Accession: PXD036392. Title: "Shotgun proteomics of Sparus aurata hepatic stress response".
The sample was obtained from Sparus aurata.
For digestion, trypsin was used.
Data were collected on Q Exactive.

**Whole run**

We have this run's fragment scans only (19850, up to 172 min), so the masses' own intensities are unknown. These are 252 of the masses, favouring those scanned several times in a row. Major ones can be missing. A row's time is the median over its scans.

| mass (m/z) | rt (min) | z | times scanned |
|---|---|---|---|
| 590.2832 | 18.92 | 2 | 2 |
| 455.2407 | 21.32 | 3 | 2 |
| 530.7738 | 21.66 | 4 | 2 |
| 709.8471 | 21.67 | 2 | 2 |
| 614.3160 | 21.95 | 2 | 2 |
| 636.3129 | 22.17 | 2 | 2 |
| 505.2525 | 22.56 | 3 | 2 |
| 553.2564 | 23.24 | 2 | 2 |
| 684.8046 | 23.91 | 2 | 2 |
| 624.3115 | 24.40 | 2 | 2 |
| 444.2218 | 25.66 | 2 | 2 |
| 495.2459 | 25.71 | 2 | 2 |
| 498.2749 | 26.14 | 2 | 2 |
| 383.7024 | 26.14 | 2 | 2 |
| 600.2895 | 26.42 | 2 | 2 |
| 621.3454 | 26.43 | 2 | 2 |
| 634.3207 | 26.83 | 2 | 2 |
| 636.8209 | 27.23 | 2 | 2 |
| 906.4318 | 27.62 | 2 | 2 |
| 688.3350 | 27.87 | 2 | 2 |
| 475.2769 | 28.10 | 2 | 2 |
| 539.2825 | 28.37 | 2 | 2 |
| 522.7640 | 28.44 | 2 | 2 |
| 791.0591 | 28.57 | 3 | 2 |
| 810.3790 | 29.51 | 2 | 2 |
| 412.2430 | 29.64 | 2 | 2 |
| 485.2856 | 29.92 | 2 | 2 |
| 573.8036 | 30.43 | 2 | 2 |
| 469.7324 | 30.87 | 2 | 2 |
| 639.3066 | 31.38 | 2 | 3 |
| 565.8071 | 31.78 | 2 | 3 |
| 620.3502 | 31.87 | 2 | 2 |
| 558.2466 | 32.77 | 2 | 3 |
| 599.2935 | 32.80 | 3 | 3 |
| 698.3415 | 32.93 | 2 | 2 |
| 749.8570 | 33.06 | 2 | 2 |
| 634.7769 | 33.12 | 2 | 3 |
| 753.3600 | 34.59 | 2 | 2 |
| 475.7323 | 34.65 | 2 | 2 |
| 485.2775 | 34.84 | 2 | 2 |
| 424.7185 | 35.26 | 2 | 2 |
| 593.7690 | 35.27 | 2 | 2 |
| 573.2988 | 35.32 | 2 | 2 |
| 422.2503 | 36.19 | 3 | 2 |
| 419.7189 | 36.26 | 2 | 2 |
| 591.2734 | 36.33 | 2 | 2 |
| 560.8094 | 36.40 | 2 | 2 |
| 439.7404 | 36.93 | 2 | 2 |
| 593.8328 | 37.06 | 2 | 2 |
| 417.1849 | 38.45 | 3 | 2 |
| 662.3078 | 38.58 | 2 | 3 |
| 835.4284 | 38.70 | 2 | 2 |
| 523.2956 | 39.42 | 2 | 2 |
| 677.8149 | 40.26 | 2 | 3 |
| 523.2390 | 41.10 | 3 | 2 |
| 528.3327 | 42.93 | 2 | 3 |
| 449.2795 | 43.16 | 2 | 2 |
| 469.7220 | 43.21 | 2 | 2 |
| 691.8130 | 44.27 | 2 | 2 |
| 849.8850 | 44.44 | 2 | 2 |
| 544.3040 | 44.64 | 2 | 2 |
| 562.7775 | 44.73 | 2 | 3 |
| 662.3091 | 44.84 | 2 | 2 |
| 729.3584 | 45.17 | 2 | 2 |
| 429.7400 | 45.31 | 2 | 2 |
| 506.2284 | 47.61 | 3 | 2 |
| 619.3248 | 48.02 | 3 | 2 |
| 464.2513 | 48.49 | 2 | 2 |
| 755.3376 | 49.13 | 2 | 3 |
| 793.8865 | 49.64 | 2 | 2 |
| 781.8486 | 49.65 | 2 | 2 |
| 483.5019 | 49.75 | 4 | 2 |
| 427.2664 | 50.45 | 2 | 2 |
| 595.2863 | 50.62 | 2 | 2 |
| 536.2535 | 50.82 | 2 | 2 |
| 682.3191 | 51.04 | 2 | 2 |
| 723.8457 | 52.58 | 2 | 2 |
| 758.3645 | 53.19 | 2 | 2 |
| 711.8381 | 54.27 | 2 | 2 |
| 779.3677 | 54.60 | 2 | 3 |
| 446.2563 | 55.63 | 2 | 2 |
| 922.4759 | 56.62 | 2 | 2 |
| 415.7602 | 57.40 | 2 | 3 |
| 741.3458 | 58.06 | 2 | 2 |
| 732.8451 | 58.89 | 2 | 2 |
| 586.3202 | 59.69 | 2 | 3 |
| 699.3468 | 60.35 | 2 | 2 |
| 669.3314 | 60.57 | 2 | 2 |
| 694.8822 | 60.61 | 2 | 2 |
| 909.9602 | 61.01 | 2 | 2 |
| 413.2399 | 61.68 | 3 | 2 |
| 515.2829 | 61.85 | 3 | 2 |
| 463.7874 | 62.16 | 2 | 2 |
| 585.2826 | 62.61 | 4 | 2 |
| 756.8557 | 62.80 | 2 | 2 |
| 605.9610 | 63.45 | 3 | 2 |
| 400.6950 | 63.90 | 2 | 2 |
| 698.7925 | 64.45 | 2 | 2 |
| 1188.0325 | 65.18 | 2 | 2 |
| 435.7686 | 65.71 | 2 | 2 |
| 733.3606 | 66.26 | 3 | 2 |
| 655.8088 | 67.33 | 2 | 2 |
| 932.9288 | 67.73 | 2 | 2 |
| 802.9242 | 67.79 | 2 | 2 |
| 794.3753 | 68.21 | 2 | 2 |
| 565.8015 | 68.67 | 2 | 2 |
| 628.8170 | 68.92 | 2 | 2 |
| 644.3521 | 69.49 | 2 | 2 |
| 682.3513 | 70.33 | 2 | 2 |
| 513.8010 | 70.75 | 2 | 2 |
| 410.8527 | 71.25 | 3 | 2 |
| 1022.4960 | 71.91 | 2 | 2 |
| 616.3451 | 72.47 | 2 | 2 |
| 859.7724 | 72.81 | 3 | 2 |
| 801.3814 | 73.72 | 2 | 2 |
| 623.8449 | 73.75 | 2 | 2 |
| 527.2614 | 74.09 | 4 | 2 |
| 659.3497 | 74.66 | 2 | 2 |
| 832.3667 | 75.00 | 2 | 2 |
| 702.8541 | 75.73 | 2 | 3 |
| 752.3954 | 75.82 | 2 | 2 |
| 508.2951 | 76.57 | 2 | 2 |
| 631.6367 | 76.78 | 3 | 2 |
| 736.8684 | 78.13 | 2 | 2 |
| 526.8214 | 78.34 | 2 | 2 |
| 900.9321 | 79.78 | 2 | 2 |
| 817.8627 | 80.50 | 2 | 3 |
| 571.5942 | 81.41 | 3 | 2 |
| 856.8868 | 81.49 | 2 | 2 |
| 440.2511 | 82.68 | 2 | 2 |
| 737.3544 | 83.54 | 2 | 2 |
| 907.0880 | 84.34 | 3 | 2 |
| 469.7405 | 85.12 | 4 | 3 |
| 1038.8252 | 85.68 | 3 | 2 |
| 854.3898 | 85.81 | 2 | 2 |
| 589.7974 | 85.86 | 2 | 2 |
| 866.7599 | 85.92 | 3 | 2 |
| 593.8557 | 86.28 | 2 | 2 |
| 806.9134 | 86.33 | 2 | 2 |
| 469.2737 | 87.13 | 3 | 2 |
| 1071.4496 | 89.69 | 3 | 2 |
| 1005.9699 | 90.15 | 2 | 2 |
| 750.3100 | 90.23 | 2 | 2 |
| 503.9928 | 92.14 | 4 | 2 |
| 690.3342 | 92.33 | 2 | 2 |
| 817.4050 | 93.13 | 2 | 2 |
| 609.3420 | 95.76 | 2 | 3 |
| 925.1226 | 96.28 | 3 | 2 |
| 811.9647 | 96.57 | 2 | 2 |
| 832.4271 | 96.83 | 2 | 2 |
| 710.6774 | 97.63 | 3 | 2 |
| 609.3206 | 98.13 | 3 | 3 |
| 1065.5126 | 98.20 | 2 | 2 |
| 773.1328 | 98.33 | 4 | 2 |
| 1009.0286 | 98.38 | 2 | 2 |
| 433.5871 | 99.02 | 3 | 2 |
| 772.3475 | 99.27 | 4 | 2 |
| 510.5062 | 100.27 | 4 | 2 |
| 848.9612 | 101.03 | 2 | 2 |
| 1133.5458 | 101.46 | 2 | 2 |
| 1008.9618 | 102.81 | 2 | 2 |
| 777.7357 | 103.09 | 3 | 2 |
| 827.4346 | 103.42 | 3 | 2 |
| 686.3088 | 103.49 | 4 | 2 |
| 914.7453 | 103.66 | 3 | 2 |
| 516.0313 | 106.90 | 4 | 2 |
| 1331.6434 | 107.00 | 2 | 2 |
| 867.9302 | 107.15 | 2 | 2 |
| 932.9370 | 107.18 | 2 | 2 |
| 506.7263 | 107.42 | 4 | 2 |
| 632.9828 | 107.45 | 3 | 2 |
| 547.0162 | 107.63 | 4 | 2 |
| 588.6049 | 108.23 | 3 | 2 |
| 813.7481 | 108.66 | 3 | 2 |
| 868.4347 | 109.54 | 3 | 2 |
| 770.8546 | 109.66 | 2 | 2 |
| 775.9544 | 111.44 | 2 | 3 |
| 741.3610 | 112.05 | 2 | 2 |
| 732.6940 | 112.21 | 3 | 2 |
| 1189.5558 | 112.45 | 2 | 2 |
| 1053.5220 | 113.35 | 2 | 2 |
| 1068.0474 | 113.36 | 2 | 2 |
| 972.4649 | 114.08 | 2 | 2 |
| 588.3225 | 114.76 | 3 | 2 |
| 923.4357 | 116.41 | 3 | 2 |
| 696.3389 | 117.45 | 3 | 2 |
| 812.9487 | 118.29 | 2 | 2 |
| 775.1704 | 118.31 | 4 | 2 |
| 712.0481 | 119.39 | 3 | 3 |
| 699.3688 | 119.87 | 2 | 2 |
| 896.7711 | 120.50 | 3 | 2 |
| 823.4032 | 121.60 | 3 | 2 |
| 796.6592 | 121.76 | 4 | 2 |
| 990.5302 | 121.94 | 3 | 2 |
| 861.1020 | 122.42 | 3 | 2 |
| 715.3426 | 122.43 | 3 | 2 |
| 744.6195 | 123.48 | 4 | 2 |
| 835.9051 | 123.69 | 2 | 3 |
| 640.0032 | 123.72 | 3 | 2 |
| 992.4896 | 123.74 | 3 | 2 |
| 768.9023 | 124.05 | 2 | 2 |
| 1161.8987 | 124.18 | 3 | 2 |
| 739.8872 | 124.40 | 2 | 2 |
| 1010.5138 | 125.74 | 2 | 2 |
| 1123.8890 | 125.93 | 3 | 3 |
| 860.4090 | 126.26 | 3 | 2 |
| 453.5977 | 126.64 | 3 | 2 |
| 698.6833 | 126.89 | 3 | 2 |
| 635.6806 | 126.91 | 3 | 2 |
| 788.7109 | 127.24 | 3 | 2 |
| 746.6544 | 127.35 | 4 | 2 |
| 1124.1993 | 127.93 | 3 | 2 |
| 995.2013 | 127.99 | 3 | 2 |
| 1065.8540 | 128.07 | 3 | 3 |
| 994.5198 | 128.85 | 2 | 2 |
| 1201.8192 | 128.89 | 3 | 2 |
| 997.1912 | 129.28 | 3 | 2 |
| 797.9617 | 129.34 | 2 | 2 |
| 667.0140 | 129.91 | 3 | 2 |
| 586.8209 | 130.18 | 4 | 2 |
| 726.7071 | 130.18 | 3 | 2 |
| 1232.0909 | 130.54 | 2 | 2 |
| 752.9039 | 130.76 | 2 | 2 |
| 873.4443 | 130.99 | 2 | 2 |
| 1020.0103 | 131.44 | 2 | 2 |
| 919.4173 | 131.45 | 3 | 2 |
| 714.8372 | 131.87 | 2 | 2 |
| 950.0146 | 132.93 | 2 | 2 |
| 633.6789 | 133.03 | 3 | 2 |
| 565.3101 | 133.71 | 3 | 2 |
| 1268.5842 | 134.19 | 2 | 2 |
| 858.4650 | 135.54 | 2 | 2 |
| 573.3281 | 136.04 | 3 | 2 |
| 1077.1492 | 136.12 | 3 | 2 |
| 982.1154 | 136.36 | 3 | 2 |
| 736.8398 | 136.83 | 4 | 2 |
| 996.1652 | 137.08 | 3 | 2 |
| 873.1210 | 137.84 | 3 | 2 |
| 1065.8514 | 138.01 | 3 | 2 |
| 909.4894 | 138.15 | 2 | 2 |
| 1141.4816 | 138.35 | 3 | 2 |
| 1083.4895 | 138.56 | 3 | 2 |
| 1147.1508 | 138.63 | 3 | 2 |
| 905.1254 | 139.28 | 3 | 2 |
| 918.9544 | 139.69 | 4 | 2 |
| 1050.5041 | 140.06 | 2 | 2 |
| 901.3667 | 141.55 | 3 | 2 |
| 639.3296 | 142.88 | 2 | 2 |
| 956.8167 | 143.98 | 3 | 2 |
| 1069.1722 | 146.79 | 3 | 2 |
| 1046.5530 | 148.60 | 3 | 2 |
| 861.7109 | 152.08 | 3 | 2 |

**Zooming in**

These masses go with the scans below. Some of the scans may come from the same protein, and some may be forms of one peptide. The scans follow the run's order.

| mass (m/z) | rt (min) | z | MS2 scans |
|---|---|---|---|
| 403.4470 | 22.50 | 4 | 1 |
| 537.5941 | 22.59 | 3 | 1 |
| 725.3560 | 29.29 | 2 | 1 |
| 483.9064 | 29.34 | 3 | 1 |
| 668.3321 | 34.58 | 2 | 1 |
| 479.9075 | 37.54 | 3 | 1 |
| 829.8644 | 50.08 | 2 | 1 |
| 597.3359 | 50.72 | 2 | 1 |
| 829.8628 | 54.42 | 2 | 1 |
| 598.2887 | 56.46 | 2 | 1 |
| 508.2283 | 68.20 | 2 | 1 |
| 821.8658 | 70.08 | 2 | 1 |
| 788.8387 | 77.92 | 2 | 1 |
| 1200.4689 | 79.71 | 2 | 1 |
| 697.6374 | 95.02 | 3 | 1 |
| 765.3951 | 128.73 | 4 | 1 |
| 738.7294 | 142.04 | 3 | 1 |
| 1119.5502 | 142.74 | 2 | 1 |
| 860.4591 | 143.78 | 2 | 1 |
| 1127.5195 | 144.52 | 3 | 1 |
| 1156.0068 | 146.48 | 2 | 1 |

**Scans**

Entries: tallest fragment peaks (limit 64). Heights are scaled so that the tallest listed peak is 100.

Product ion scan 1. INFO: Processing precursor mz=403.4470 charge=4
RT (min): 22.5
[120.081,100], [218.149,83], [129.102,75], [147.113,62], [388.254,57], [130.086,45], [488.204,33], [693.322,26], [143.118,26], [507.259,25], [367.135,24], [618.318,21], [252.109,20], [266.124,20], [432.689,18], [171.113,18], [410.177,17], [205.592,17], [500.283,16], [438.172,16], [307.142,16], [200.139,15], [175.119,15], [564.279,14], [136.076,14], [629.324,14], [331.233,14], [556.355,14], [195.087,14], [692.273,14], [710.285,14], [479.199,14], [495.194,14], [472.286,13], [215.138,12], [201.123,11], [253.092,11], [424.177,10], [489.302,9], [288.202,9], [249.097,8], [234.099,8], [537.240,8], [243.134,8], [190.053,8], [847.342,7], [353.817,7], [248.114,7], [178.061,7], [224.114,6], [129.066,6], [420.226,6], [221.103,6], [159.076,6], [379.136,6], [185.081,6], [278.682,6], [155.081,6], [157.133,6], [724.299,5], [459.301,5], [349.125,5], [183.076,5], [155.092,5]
Proposed sequence: GGHDAGSQHQFTGIAK
Assignment confidence: secure, 99%
From: ATP synthase membrane subunit k (atp5md, A0A671UAD0)
Fragment annotation: 147.113 -> y1, 218.149 -> y2, 331.233 -> y3, 388.254 -> y4, 489.302 -> y5, 252.109 -> b3, 367.135 -> b4, 438.172 -> b5, 495.194 -> b6, 710.285 -> b8, 847.342 -> b9, 424.177 -> b9²⁺, 488.204 -> b10²⁺, 129.102 -> y1-H2O, 130.086 -> y1-NH3, 200.139 -> y2-H2O, 201.123 -> y2-NH3, 234.099 -> b3-H2O, 349.125 -> b4-H2O, 692.273 -> b8-H2O, 479.199 -> b10-H2O²⁺, 224.114 -> a3, 410.177 -> a5, 129.066 -> int(AG), 143.118 -> int(GI-CO), 159.076 -> int(TG), 171.113 -> int(GI), 195.087 -> int(GH), 253.092 -> int(HD), 266.124 -> int(QH), 120.081 -> immonium F

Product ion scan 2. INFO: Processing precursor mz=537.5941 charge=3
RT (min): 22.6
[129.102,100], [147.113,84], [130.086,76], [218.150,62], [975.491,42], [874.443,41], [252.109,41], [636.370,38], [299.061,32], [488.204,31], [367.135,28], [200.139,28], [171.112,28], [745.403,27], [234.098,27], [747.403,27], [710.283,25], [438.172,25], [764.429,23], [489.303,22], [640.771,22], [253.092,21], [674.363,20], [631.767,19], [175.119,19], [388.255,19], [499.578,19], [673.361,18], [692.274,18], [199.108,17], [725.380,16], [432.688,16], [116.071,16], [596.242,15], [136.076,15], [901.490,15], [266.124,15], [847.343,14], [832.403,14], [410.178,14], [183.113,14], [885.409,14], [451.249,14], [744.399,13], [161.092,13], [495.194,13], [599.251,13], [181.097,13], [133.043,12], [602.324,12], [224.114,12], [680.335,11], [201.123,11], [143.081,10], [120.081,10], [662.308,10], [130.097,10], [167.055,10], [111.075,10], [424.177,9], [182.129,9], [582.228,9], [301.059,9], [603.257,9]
Same neutral mass as scan 1, at another charge and at about the same time. Shared peaks include that scan's b8, b9, b9²⁺, b10²⁺, y1, y2, y4 and y5.
Proposed sequence: GGHDAGSQHQFTGIAK
Assignment confidence: secure, 99%
From: ATP synthase membrane subunit k (atp5md, A0A671UAD0)
Fragment annotation: 147.113 -> y1, 218.150 -> y2, 388.255 -> y4, 489.303 -> y5, 636.370 -> y6, 764.429 -> y7, 901.490 -> y8, 451.249 -> y8²⁺, 680.335 -> y13²⁺, 499.578 -> y14³⁺, 252.109 -> b3, 367.135 -> b4, 438.172 -> b5, 495.194 -> b6, 582.228 -> b7, 710.283 -> b8, 847.343 -> b9, 424.177 -> b9²⁺, 488.204 -> b10²⁺, 640.771 -> b13²⁺, 129.102 -> y1-H2O, 130.086 -> y1-NH3, 200.139 -> y2-H2O, 201.123 -> y2-NH3, 747.403 -> y7-NH3, 234.098 -> b3-H2O, 692.274 -> b8-H2O, 603.257 -> b12-H2O²⁺, 631.767 -> b13-H2O²⁺, 224.114 -> a3, 410.178 -> a5, 171.112 -> int(GI), 253.092 -> int(HD), 266.124 -> int(QH), 120.081 -> immonium F

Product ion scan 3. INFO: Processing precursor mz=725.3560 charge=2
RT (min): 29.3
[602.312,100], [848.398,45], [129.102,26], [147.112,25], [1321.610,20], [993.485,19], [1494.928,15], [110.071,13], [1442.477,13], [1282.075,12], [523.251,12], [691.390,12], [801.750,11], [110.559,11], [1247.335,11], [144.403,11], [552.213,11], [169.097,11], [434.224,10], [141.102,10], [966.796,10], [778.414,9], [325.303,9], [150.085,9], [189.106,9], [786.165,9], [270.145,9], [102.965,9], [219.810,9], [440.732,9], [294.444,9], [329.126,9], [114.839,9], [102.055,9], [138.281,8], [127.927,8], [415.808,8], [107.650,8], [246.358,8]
Proposed sequence: KPAC[Carbamidomethyl]YLDPATGEK
Assignment confidence: probable, 90%
From: Desmoplakin (DSP, A0A671Y523)
Fragment annotation: 147.112 -> y1, 434.224 -> y4, 602.312 -> y6, 993.485 -> y9, 1321.610 -> y12, 848.398 -> b7, 129.102 -> y1-H2O, 270.145 -> int(PAT), 329.126 -> int(PAC[Carbamidomethyl]), 552.213 -> int(C[Carbamidomethyl]YLD), 102.055 -> immonium E

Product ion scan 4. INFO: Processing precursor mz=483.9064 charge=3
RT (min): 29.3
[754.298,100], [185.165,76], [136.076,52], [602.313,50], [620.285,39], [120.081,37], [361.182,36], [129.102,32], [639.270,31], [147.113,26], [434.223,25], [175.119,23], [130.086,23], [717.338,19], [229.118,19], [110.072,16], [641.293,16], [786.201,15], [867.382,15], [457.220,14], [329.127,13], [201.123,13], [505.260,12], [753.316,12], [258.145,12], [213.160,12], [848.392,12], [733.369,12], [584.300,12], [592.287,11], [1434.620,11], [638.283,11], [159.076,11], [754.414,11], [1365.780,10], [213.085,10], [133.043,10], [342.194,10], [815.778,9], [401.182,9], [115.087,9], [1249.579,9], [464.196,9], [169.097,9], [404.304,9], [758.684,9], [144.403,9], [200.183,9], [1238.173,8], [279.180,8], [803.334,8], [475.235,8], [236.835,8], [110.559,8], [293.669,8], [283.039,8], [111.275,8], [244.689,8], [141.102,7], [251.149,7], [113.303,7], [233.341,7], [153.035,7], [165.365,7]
The same neutral mass as scan 3, at another charge and at about the same time. Shared peaks include scan 3's b7, y1, y4 and y6.
Proposed sequence: KPAC[Carbamidomethyl]YLDPATGEK
Assignment confidence: secure, 99%
From: Desmoplakin (DSP, A0A671Y523)
Fragment annotation: 147.113 -> y1, 434.223 -> y4, 505.260 -> y5, 602.313 -> y6, 717.338 -> y7, 457.220 -> b4, 229.118 -> b4²⁺, 620.285 -> b5, 733.369 -> b6, 848.392 -> b7, 129.102 -> y1-H2O, 130.086 -> y1-NH3, 258.145 -> y2-H2O, 584.300 -> y6-H2O, 279.180 -> b3-H2O, 592.287 -> a5, 329.127 -> int(PAC[Carbamidomethyl]), 133.043 -> immonium C(cam), 136.076 -> immonium Y

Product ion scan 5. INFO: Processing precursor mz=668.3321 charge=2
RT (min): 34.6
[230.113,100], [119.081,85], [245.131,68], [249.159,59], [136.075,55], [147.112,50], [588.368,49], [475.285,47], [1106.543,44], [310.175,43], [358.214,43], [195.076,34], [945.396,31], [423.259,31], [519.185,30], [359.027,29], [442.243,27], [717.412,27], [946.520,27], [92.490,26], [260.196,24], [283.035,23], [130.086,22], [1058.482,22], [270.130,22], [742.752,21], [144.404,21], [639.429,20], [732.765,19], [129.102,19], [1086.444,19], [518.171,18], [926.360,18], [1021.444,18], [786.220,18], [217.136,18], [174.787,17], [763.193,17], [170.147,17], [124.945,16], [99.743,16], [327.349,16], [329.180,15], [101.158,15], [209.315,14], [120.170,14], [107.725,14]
Proposed sequence: TQC[Carbamidomethyl]TQEISQLK
Assignment confidence: secure, 99%
From: Desmoplakin (DSP, A0A671Y523)
Fragment annotation: 147.112 -> y1, 260.196 -> y2, 475.285 -> y4, 588.368 -> y5, 717.412 -> y6, 946.520 -> y8, 1106.543 -> y9, 230.113 -> b2, 129.102 -> y1-H2O, 130.086 -> y1-NH3, 329.180 -> int(ISQ), 519.185 -> int(C[Carbamidomethyl]TQE)

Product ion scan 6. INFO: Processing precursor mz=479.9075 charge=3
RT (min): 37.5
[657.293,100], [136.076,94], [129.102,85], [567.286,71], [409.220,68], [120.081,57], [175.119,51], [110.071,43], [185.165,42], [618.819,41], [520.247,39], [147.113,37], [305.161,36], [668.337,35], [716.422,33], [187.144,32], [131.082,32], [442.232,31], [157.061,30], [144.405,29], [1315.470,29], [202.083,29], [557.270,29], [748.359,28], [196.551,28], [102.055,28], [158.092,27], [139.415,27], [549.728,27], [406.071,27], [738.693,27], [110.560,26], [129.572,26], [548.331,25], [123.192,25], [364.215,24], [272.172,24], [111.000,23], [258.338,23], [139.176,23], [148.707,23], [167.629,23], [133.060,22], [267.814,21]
Proposed sequence: SNSRPDLTSASFR
Assignment confidence: secure, 99%
From: Desmoplakin (DSP, A0A671Y523)
Fragment annotation: 175.119 -> y1, 409.220 -> y3, 567.286 -> y5, 668.337 -> y6, 618.819 -> y11²⁺, 202.083 -> b2, 657.293 -> b6, 158.092 -> y1-NH3, 305.161 -> y2-NH3, 120.081 -> immonium F

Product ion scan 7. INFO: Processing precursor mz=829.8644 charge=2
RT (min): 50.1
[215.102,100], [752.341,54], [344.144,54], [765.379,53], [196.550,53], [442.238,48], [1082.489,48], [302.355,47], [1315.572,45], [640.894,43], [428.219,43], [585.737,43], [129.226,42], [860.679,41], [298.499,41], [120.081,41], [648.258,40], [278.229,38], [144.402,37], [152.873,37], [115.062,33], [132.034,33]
Proposed sequence: VDEFSGSNADTLM[Oxidation]EK
Assignment confidence: uncertain, 60%
From: Thioredoxin (txnb, A0A671UH17), if the peptide is right
Fragment annotation: 752.341 -> y6, 1315.572 -> y12, 215.102 -> b2, 344.144 -> b3, 120.081 -> immonium F

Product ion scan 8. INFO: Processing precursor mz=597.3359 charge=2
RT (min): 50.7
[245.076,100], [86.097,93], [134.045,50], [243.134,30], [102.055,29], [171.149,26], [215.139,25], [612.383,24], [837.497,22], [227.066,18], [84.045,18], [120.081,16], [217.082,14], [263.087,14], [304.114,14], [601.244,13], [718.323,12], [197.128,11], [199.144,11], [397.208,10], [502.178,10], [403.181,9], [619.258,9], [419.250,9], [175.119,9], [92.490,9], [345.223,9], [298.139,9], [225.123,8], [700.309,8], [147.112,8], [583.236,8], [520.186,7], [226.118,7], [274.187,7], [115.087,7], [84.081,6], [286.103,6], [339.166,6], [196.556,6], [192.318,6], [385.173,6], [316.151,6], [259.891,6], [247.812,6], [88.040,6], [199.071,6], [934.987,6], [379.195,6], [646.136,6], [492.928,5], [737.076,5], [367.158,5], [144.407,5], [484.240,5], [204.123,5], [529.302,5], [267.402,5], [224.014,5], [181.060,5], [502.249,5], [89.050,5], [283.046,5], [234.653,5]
Proposed sequence: EINPQGPIAVR
Assignment confidence: secure, 99%
From: AU RNA binding protein/enoyl-CoA hydratase (AUH, A0A671Y2S1)
Fragment annotation: 175.119 -> y1, 274.187 -> y2, 345.223 -> y3, 612.383 -> y6, 837.497 -> y8, 419.250 -> y8²⁺, 243.134 -> b2, 225.123 -> b2-H2O, 339.166 -> b3-H2O, 102.055 -> a1, 215.139 -> a2, 84.045 -> immonium E-H2O, 86.097 -> immonium L/I

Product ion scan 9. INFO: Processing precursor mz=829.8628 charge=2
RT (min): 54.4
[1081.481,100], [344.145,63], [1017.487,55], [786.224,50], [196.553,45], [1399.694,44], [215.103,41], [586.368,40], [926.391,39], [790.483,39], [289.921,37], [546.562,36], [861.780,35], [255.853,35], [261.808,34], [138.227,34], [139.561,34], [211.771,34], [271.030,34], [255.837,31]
Proposed sequence: VDEFSGSNADTLM[Oxidation]EK
Assignment confidence: uncertain, 60%
From: Thioredoxin (txnb, A0A671UH17), if the peptide is right
Fragment annotation: 1081.481 -> y10, 215.103 -> b2, 344.145 -> b3, 1017.487 -> y10-CH4SO

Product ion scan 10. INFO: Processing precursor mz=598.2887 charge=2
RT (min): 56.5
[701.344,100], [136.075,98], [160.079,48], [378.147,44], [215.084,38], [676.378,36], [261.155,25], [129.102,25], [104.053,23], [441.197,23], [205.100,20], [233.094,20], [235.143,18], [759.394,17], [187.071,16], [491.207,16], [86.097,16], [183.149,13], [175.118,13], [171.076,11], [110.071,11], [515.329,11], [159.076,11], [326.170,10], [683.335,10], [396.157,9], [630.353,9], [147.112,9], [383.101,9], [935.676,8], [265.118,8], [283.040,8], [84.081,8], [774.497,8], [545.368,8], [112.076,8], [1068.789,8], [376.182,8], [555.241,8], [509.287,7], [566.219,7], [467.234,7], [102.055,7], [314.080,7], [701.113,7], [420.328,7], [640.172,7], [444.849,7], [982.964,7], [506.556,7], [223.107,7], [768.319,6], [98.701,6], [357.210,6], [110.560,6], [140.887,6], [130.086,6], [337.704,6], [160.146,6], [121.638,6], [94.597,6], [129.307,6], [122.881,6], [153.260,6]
Proposed sequence: MTYVPLDDNK
Assignment confidence: secure, 99%
From: 6-phosphofructo-2-kinase/fructose-2, 6-bisphosphatase (Q9YGX7)
Fragment annotation: 147.112 -> y1, 261.155 -> y2, 376.182 -> y3, 491.207 -> y4, 701.344 -> y6, 233.094 -> b2, 396.157 -> b3, 129.102 -> y1-H2O, 130.086 -> y1-NH3, 683.335 -> y6-H2O, 215.084 -> b2-H2O, 378.147 -> b3-H2O, 205.100 -> a2, 265.118 -> int(TY), 326.170 -> int(PLD), 441.197 -> int(PLDD), 555.241 -> int(PLDDN), 84.081 -> immonium K-NH3, 86.097 -> immonium L/I, 104.053 -> immonium M, 136.075 -> immonium Y

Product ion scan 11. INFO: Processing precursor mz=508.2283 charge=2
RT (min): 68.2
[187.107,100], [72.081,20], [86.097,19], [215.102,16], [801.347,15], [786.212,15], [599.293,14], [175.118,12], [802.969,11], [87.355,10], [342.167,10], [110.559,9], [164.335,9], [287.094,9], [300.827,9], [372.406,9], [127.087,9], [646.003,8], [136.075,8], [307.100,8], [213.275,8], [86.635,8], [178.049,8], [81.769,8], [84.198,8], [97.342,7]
Proposed sequence: DVSDYFNR
Assignment confidence: probable, 90%
From: 6-phosphofructo-2-kinase/fructose-2, 6-bisphosphatase (Q9YGX7)
Fragment annotation: 175.118 -> y1, 599.293 -> y4, 801.347 -> y6, 215.102 -> b2, 187.107 -> a2, 72.081 -> immonium V, 136.075 -> immonium Y

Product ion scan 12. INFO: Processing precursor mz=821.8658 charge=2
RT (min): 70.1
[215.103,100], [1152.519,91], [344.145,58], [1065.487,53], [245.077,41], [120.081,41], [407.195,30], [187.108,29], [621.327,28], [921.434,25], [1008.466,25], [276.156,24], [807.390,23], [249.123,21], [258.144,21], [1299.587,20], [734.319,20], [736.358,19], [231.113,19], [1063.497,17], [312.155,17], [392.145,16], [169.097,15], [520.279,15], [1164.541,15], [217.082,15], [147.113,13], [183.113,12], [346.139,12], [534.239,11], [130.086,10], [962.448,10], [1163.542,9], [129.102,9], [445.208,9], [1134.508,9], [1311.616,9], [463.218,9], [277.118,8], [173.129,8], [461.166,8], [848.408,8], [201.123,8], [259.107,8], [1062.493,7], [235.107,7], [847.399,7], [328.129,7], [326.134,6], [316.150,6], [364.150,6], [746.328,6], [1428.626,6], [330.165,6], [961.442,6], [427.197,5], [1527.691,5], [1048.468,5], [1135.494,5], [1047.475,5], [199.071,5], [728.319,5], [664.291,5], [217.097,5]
Proposed sequence: VDEFSGSNADTLMEK
Assignment confidence: secure, 99%
From: Thioredoxin (txnb, A0A671UH17)
Fragment annotation: 147.113 -> y1, 276.156 -> y2, 407.195 -> y3, 520.279 -> y4, 621.327 -> y5, 736.358 -> y6, 807.390 -> y7, 921.434 -> y8, 1008.466 -> y9, 1065.487 -> y10, 1152.519 -> y11, 1299.587 -> y12, 1428.626 -> y13, 215.103 -> b2, 344.145 -> b3, 129.102 -> y1-H2O, 130.086 -> y1-NH3, 258.144 -> y2-H2O, 1047.475 -> y10-H2O, 1048.468 -> y10-NH3, 1134.508 -> y11-H2O, 1135.494 -> y11-NH3, 326.134 -> b3-H2O, 187.108 -> a2, 316.150 -> a3, 199.071 -> int(DT-H2O), 217.082 -> int(DT), 217.097 -> int(FS-H2O), 235.107 -> int(FS), 245.077 -> int(DE), 249.123 -> int(EF-CO), 259.107 -> int(EF-H2O), 277.118 -> int(EF), 346.139 -> int(EFS-H2O), 364.150 -> int(EFS), 392.145 -> int(DEF), 120.081 -> immonium F
Probably mixed in: ISEFTTNLAEEEEK (2+), giving 201.123 -> b2, 330.165 -> b3, 534.239 -> y4, 734.319 -> y6, 847.399 -> y7, 961.442 -> y8, 1062.493 -> y9, 1163.542 -> y10

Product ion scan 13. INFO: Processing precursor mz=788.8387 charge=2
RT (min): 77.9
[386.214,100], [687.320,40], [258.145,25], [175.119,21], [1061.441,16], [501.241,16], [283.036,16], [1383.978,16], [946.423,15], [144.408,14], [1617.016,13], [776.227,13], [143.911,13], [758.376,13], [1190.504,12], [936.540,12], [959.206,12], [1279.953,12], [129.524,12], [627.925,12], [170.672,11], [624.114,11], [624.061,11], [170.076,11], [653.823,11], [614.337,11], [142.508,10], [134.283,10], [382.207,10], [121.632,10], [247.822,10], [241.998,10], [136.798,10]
Proposed sequence: SGLEEDC[Carbamidomethyl]VWDPNR
Assignment confidence: secure, 99%
From: Grass carp reovirus (GCRV)-induced gene 2i (A0A671XFE0)
Fragment annotation: 175.119 -> y1, 386.214 -> y3, 501.241 -> y4, 687.320 -> y5, 946.423 -> y7, 1061.441 -> y8, 1190.504 -> y9, 258.145 -> b3

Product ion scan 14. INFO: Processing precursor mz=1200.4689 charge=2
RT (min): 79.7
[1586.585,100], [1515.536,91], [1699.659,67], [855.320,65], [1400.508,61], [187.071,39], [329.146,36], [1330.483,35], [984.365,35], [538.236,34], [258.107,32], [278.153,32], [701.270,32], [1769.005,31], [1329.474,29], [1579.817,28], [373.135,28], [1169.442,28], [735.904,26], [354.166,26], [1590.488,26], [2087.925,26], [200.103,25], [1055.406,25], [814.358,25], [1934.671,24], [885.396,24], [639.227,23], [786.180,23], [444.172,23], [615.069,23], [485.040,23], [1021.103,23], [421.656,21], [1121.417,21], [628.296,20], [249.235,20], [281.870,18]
Proposed sequence: ADADAQELADAC[Carbamidomethyl]NAESDDMEMK
Assignment confidence: secure, 99%
From: Annexin (ANXA6, A0A671U8B3)
Fragment annotation: 278.153 -> y2, 538.236 -> y4, 855.320 -> y7, 984.365 -> y8, 1055.406 -> y9, 1169.442 -> y10, 1329.474 -> y11, 1400.508 -> y12, 1515.536 -> y13, 1586.585 -> y14, 1699.659 -> y15, 187.071 -> b2, 258.107 -> b3, 373.135 -> b4, 444.172 -> b5, 701.270 -> b7, 814.358 -> b8, 885.396 -> b9, 200.103 -> int(AQ), 329.146 -> int(AQE), 1330.483 -> y11 13C

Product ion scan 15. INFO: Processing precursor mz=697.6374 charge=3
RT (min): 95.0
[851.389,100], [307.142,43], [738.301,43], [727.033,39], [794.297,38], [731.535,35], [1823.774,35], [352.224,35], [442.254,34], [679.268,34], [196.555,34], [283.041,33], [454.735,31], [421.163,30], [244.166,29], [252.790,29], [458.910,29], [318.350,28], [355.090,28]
Proposed sequence: HENEIDLFEAVDENEC[Carbamidomethyl]K
Assignment confidence: probable, 90%
From: Prostaglandin E synthase 3 (ptges3b, A0A671VPR1)
Fragment annotation: 307.142 -> y2, 679.268 -> y5, 794.297 -> y6, 738.301 -> b6, 851.389 -> b7

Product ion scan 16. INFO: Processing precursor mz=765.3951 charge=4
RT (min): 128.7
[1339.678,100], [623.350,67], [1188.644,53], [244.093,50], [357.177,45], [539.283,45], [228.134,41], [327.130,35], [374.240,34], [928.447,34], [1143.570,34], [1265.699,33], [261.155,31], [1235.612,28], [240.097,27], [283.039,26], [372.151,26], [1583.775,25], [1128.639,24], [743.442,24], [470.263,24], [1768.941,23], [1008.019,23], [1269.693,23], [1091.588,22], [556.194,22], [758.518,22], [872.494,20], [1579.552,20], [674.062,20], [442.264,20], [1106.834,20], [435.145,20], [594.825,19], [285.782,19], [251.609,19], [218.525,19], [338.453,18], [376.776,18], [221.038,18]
Proposed sequence: VPNDIFQNVEQLQHMHSGLQQQLLGGK
Assignment confidence: probable, 90%
From: Desmoplakin (DSP, A0A671Y523)
Fragment annotation: 261.155 -> y3, 374.240 -> y4, 743.442 -> y7, 1128.639 -> y11, 1265.699 -> y12, 539.283 -> b5, 928.447 -> b8, 1008.019 -> y18-NH3²⁺, 228.134 -> int(LGG), 327.130 -> int(PND), 357.177 -> int(VEQ), 470.263 -> int(VEQL)

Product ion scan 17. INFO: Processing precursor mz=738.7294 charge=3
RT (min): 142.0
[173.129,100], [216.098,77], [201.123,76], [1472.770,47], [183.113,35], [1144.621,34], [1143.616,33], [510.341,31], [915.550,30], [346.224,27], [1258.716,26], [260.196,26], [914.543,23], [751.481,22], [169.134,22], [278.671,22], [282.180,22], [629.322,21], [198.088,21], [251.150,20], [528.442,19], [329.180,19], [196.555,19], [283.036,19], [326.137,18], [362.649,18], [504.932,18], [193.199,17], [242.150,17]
Proposed sequence: VTVNTNITDLNDYLQHILK
Assignment confidence: probable, 90%
From: Coatomer subunit beta (COPB1, A0A671UWT9)
Fragment annotation: 260.196 -> y2, 510.341 -> y4, 751.481 -> y6, 914.543 -> y7, 1143.616 -> y9, 1472.770 -> y12, 201.123 -> b2, 629.322 -> b6, 183.113 -> b2-H2O, 282.180 -> b3-H2O, 173.129 -> a2, 198.088 -> int(NT-H2O), 216.098 -> int(NT), 242.150 -> int(LQ), 251.150 -> int(HI), 329.180 -> int(TNI), 1144.621 -> y9 13C

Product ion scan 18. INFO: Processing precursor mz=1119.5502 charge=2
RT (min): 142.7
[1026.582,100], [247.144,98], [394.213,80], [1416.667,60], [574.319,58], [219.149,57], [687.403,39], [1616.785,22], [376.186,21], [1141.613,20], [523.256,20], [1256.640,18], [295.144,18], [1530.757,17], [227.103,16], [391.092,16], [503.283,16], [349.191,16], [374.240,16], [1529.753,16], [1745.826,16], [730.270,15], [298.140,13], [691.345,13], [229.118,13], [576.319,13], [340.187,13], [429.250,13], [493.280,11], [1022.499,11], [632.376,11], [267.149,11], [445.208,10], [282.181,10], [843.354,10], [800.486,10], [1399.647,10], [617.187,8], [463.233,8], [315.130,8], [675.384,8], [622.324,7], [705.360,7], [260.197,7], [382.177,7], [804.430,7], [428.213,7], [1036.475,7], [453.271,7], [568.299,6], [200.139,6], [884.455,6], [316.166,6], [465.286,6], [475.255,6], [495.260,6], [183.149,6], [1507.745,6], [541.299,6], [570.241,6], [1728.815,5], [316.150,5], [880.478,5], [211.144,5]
Proposed sequence: VFFVESIC[Carbamidomethyl]DDPEIIAENIK
Assignment confidence: secure, 99%
From: 6-phosphofructo-2-kinase/fructose-2, 6-bisphosphatase (Q9YGX7)
Fragment annotation: 260.197 -> y2, 374.240 -> y3, 503.283 -> y4, 574.319 -> y5, 687.403 -> y6, 800.486 -> y7, 1026.582 -> y9, 1141.613 -> y10, 1256.640 -> y11, 1416.667 -> y12, 1529.753 -> y13, 1616.785 -> y14, 1745.826 -> y15, 247.144 -> b2, 394.213 -> b3, 493.280 -> b4, 622.324 -> b5, 1399.647 -> y12-NH3, 1728.815 -> y15-NH3, 691.345 -> b6-H2O, 804.430 -> b7-H2O, 219.149 -> a2, 465.286 -> a4, 227.103 -> int(PE), 229.118 -> int(VE), 267.149 -> int(FF-CO), 295.144 -> int(FF), 298.140 -> int(VES-H2O), 315.130 -> int(AEN), 316.150 -> int(VES), 340.187 -> int(PEI), 376.186 -> int(FVE), 391.092 -> int(C[Carbamidomethyl]DD), 428.213 -> int(IAEN), 453.271 -> int(PEII), 523.256 -> int(FFVE), 1530.757 -> y13 13C

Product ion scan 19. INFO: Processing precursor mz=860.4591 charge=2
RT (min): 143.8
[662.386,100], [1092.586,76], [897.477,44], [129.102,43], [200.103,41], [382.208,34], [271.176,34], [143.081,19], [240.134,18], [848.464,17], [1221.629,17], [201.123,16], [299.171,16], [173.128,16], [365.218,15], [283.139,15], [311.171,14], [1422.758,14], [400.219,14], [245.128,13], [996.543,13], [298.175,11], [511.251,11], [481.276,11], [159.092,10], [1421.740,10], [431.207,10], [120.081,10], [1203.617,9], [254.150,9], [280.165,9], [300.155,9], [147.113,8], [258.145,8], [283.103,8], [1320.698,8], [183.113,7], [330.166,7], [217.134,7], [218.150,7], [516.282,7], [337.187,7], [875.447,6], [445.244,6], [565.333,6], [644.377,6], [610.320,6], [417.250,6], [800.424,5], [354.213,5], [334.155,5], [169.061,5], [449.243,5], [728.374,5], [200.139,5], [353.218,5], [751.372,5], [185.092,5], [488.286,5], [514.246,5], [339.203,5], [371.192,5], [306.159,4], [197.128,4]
Proposed sequence: AAGVTVEPFWPSLFAK
Assignment confidence: secure, 99%
From: Large ribosomal subunit protein P1 (RPLP1, A0A671WN82)
Fragment annotation: 147.113 -> y1, 218.150 -> y2, 365.218 -> y3, 565.333 -> y5, 662.386 -> y6, 848.464 -> y7, 1092.586 -> y9, 1221.629 -> y10, 1320.698 -> y11, 1421.740 -> y12, 143.081 -> b2, 200.103 -> b3, 299.171 -> b4, 400.219 -> b5, 129.102 -> y1-H2O, 200.139 -> y2-H2O, 201.123 -> y2-NH3, 644.377 -> y6-H2O, 1203.617 -> y10-H2O, 382.208 -> b5-H2O, 481.276 -> b6-H2O, 610.320 -> b7-H2O, 271.176 -> a4, 185.092 -> int(PS), 217.134 -> int(PF-CO), 240.134 -> int(GVT-H2O), 245.128 -> int(PF), 258.145 -> int(GVT), 280.165 -> int(PSL-H2O), 298.175 -> int(PSL), 306.159 -> int(FW-CO), 330.166 -> int(TVE), 334.155 -> int(FW), 431.207 -> int(PFW), 445.244 -> int(PSLF), 516.282 -> int(PSLFA), 728.374 -> int(PFWPSL), 120.081 -> immonium F, 159.092 -> immonium W

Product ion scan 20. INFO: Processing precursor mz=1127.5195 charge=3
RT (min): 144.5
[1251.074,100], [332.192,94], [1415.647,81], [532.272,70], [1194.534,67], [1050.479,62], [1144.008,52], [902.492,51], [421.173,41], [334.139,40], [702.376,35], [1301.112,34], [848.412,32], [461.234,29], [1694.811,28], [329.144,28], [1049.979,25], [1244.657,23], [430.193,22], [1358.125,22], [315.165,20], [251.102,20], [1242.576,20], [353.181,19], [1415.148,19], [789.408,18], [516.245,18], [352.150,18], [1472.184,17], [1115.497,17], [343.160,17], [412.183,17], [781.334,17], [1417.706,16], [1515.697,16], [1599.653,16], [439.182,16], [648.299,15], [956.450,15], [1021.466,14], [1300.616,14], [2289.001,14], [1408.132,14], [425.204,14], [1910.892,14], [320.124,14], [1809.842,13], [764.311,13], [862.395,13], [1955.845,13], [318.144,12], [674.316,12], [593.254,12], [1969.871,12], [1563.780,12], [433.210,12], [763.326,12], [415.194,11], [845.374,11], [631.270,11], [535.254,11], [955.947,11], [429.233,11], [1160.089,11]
Proposed sequence: TSYSLNDVLTGMGMTDMFGDRADLSGIAEGQK
Assignment confidence: secure, 99%
From: Thyroxine-binding globulin (LOC115581111, A0A671VW10)
Fragment annotation: 332.192 -> y3, 461.234 -> y4, 532.272 -> y5, 702.376 -> y7, 789.408 -> y8, 902.492 -> y9, 1244.657 -> y12, 1563.780 -> y15, 1694.811 -> y16, 1809.842 -> y17, 1910.892 -> y18, 955.947 -> y18²⁺, 1021.466 -> y19²⁺, 1049.979 -> y20²⁺, 1115.497 -> y21²⁺, 1144.008 -> y22²⁺, 1194.534 -> y23²⁺, 1251.074 -> y24²⁺, 1300.616 -> y25²⁺, 1358.125 -> y26²⁺, 1415.148 -> y27²⁺, 352.150 -> b3, 439.182 -> b4, 781.334 -> b7, 315.165 -> y3-NH3, 334.139 -> b3-H2O, 421.173 -> b4-H2O, 648.299 -> b6-H2O, 763.326 -> b7-H2O, 764.311 -> b7-NH3, 862.395 -> b8-H2O, 251.102 -> int(SY), 320.124 -> int(FGD), 329.144 -> int(NDV), 343.160 -> int(LND), 429.233 -> int(DVLT), 430.193 -> int(SLND), 956.450 -> y18²⁺ 13C, 1301.112 -> y25²⁺ 13C

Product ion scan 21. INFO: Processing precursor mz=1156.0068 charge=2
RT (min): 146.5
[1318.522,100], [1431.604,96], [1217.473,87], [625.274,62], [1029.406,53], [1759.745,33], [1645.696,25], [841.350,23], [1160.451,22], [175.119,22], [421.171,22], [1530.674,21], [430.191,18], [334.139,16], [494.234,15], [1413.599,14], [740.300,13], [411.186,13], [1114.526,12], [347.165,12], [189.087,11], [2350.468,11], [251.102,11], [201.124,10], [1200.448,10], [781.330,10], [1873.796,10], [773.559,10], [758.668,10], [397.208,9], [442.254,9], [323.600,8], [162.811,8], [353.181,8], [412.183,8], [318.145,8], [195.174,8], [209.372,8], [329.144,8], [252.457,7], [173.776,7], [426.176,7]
Compared with scan 20, this peptide measures about 1069.54 Da lighter. The peaks in common include that scan's b7. Shifted by that mass: scan 20's y12 to 175.119 (y1 here), y15 to 494.234 (y4 here), y16 to 625.274 (y5 here), y17 to 740.300 (y6 here), y18 to 841.350 (y7 here).
Proposed sequence: TSYSLNDVLTGMGMTDMFGDR
Assignment confidence: secure, 99%
From: Thyroxine-binding globulin (LOC115581111, A0A671VW10)
Fragment annotation: 175.119 -> y1, 347.165 -> y3, 494.234 -> y4, 625.274 -> y5, 740.300 -> y6, 841.350 -> y7, 1029.406 -> y9, 1160.451 -> y10, 1217.473 -> y11, 1318.522 -> y12, 1431.604 -> y13, 1530.674 -> y14, 1645.696 -> y15, 1759.745 -> y16, 189.087 -> b2, 781.330 -> b7, 1200.448 -> y11-NH3, 1413.599 -> y13-H2O, 334.139 -> b3-H2O, 421.171 -> b4-H2O, 201.124 -> int(SL), 251.102 -> int(SY), 329.144 -> int(NDV), 430.191 -> int(SLND)

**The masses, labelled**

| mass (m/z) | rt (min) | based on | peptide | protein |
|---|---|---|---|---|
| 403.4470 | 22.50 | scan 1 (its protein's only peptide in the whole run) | GGHDAGSQHQFTGIAK | atp5md (rests on one peptide) |
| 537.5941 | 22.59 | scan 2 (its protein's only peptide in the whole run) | GGHDAGSQHQFTGIAK | atp5md (rests on one peptide) |
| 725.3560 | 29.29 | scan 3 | KPAC[Carbamidomethyl]YLDPATGEK | DSP |
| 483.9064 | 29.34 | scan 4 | KPAC[Carbamidomethyl]YLDPATGEK | DSP |
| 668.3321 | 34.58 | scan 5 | TQC[Carbamidomethyl]TQEISQLK | DSP |
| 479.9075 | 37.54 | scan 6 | SNSRPDLTSASFR | DSP |
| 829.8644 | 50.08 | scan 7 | VDEFSGSNADTLM[Oxidation]EK (uncertain) | txnb, if the peptide is right |
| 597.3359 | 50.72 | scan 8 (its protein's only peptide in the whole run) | EINPQGPIAVR | AUH (rests on one peptide) |
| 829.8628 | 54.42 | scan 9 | VDEFSGSNADTLM[Oxidation]EK (uncertain) | txnb, if the peptide is right |
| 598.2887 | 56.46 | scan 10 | MTYVPLDDNK | 6-phosphofructo-2-kinase/fructose-2, 6-bisphosphatase (Q9YGX7) |
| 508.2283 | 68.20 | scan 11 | DVSDYFNR | 6-phosphofructo-2-kinase/fructose-2, 6-bisphosphatase (Q9YGX7) |
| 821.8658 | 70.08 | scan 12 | VDEFSGSNADTLMEK | txnb |
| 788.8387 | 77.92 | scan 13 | SGLEEDC[Carbamidomethyl]VWDPNR | Grass carp reovirus (GCRV)-induced gene 2i (A0A671XFE0) |
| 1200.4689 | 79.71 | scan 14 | ADADAQELADAC[Carbamidomethyl]NAESDDMEMK | ANXA6 |
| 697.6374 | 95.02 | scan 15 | HENEIDLFEAVDENEC[Carbamidomethyl]K | ptges3b |
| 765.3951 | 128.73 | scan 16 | VPNDIFQNVEQLQHMHSGLQQQLLGGK | DSP |
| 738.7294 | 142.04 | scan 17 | VTVNTNITDLNDYLQHILK | COPB1 |
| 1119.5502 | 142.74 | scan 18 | VFFVESIC[Carbamidomethyl]DDPEIIAENIK | 6-phosphofructo-2-kinase/fructose-2, 6-bisphosphatase (Q9YGX7) |
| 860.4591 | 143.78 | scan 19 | AAGVTVEPFWPSLFAK | RPLP1 |
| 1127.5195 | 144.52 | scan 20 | TSYSLNDVLTGMGMTDMFGDRADLSGIAEGQK | Thyroxine-binding globulin (A0A671VW10) |
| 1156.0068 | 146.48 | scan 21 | TSYSLNDVLTGMGMTDMFGDR | Thyroxine-binding globulin (A0A671VW10) |

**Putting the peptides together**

- Scans 3, 4, 5, 6 and 16: 4 peptides of Desmoplakin (DSP, A0A671Y523). These scans cover residues 17-29, 141-167, 1202-1212 and 2010-2022 of its 2715 residues.
- Scans 10, 11 and 18: 3 peptides of 6-phosphofructo-2-kinase/fructose-2, 6-bisphosphatase (Q9YGX7). These scans cover residues 114-121, 153-171 and 201-210 of its 470 residues.
- Scans 20 and 21: 2 peptides of Thyroxine-binding globulin (LOC115581111, A0A671VW10). These scans cover residues 313-344 of its 414 residues.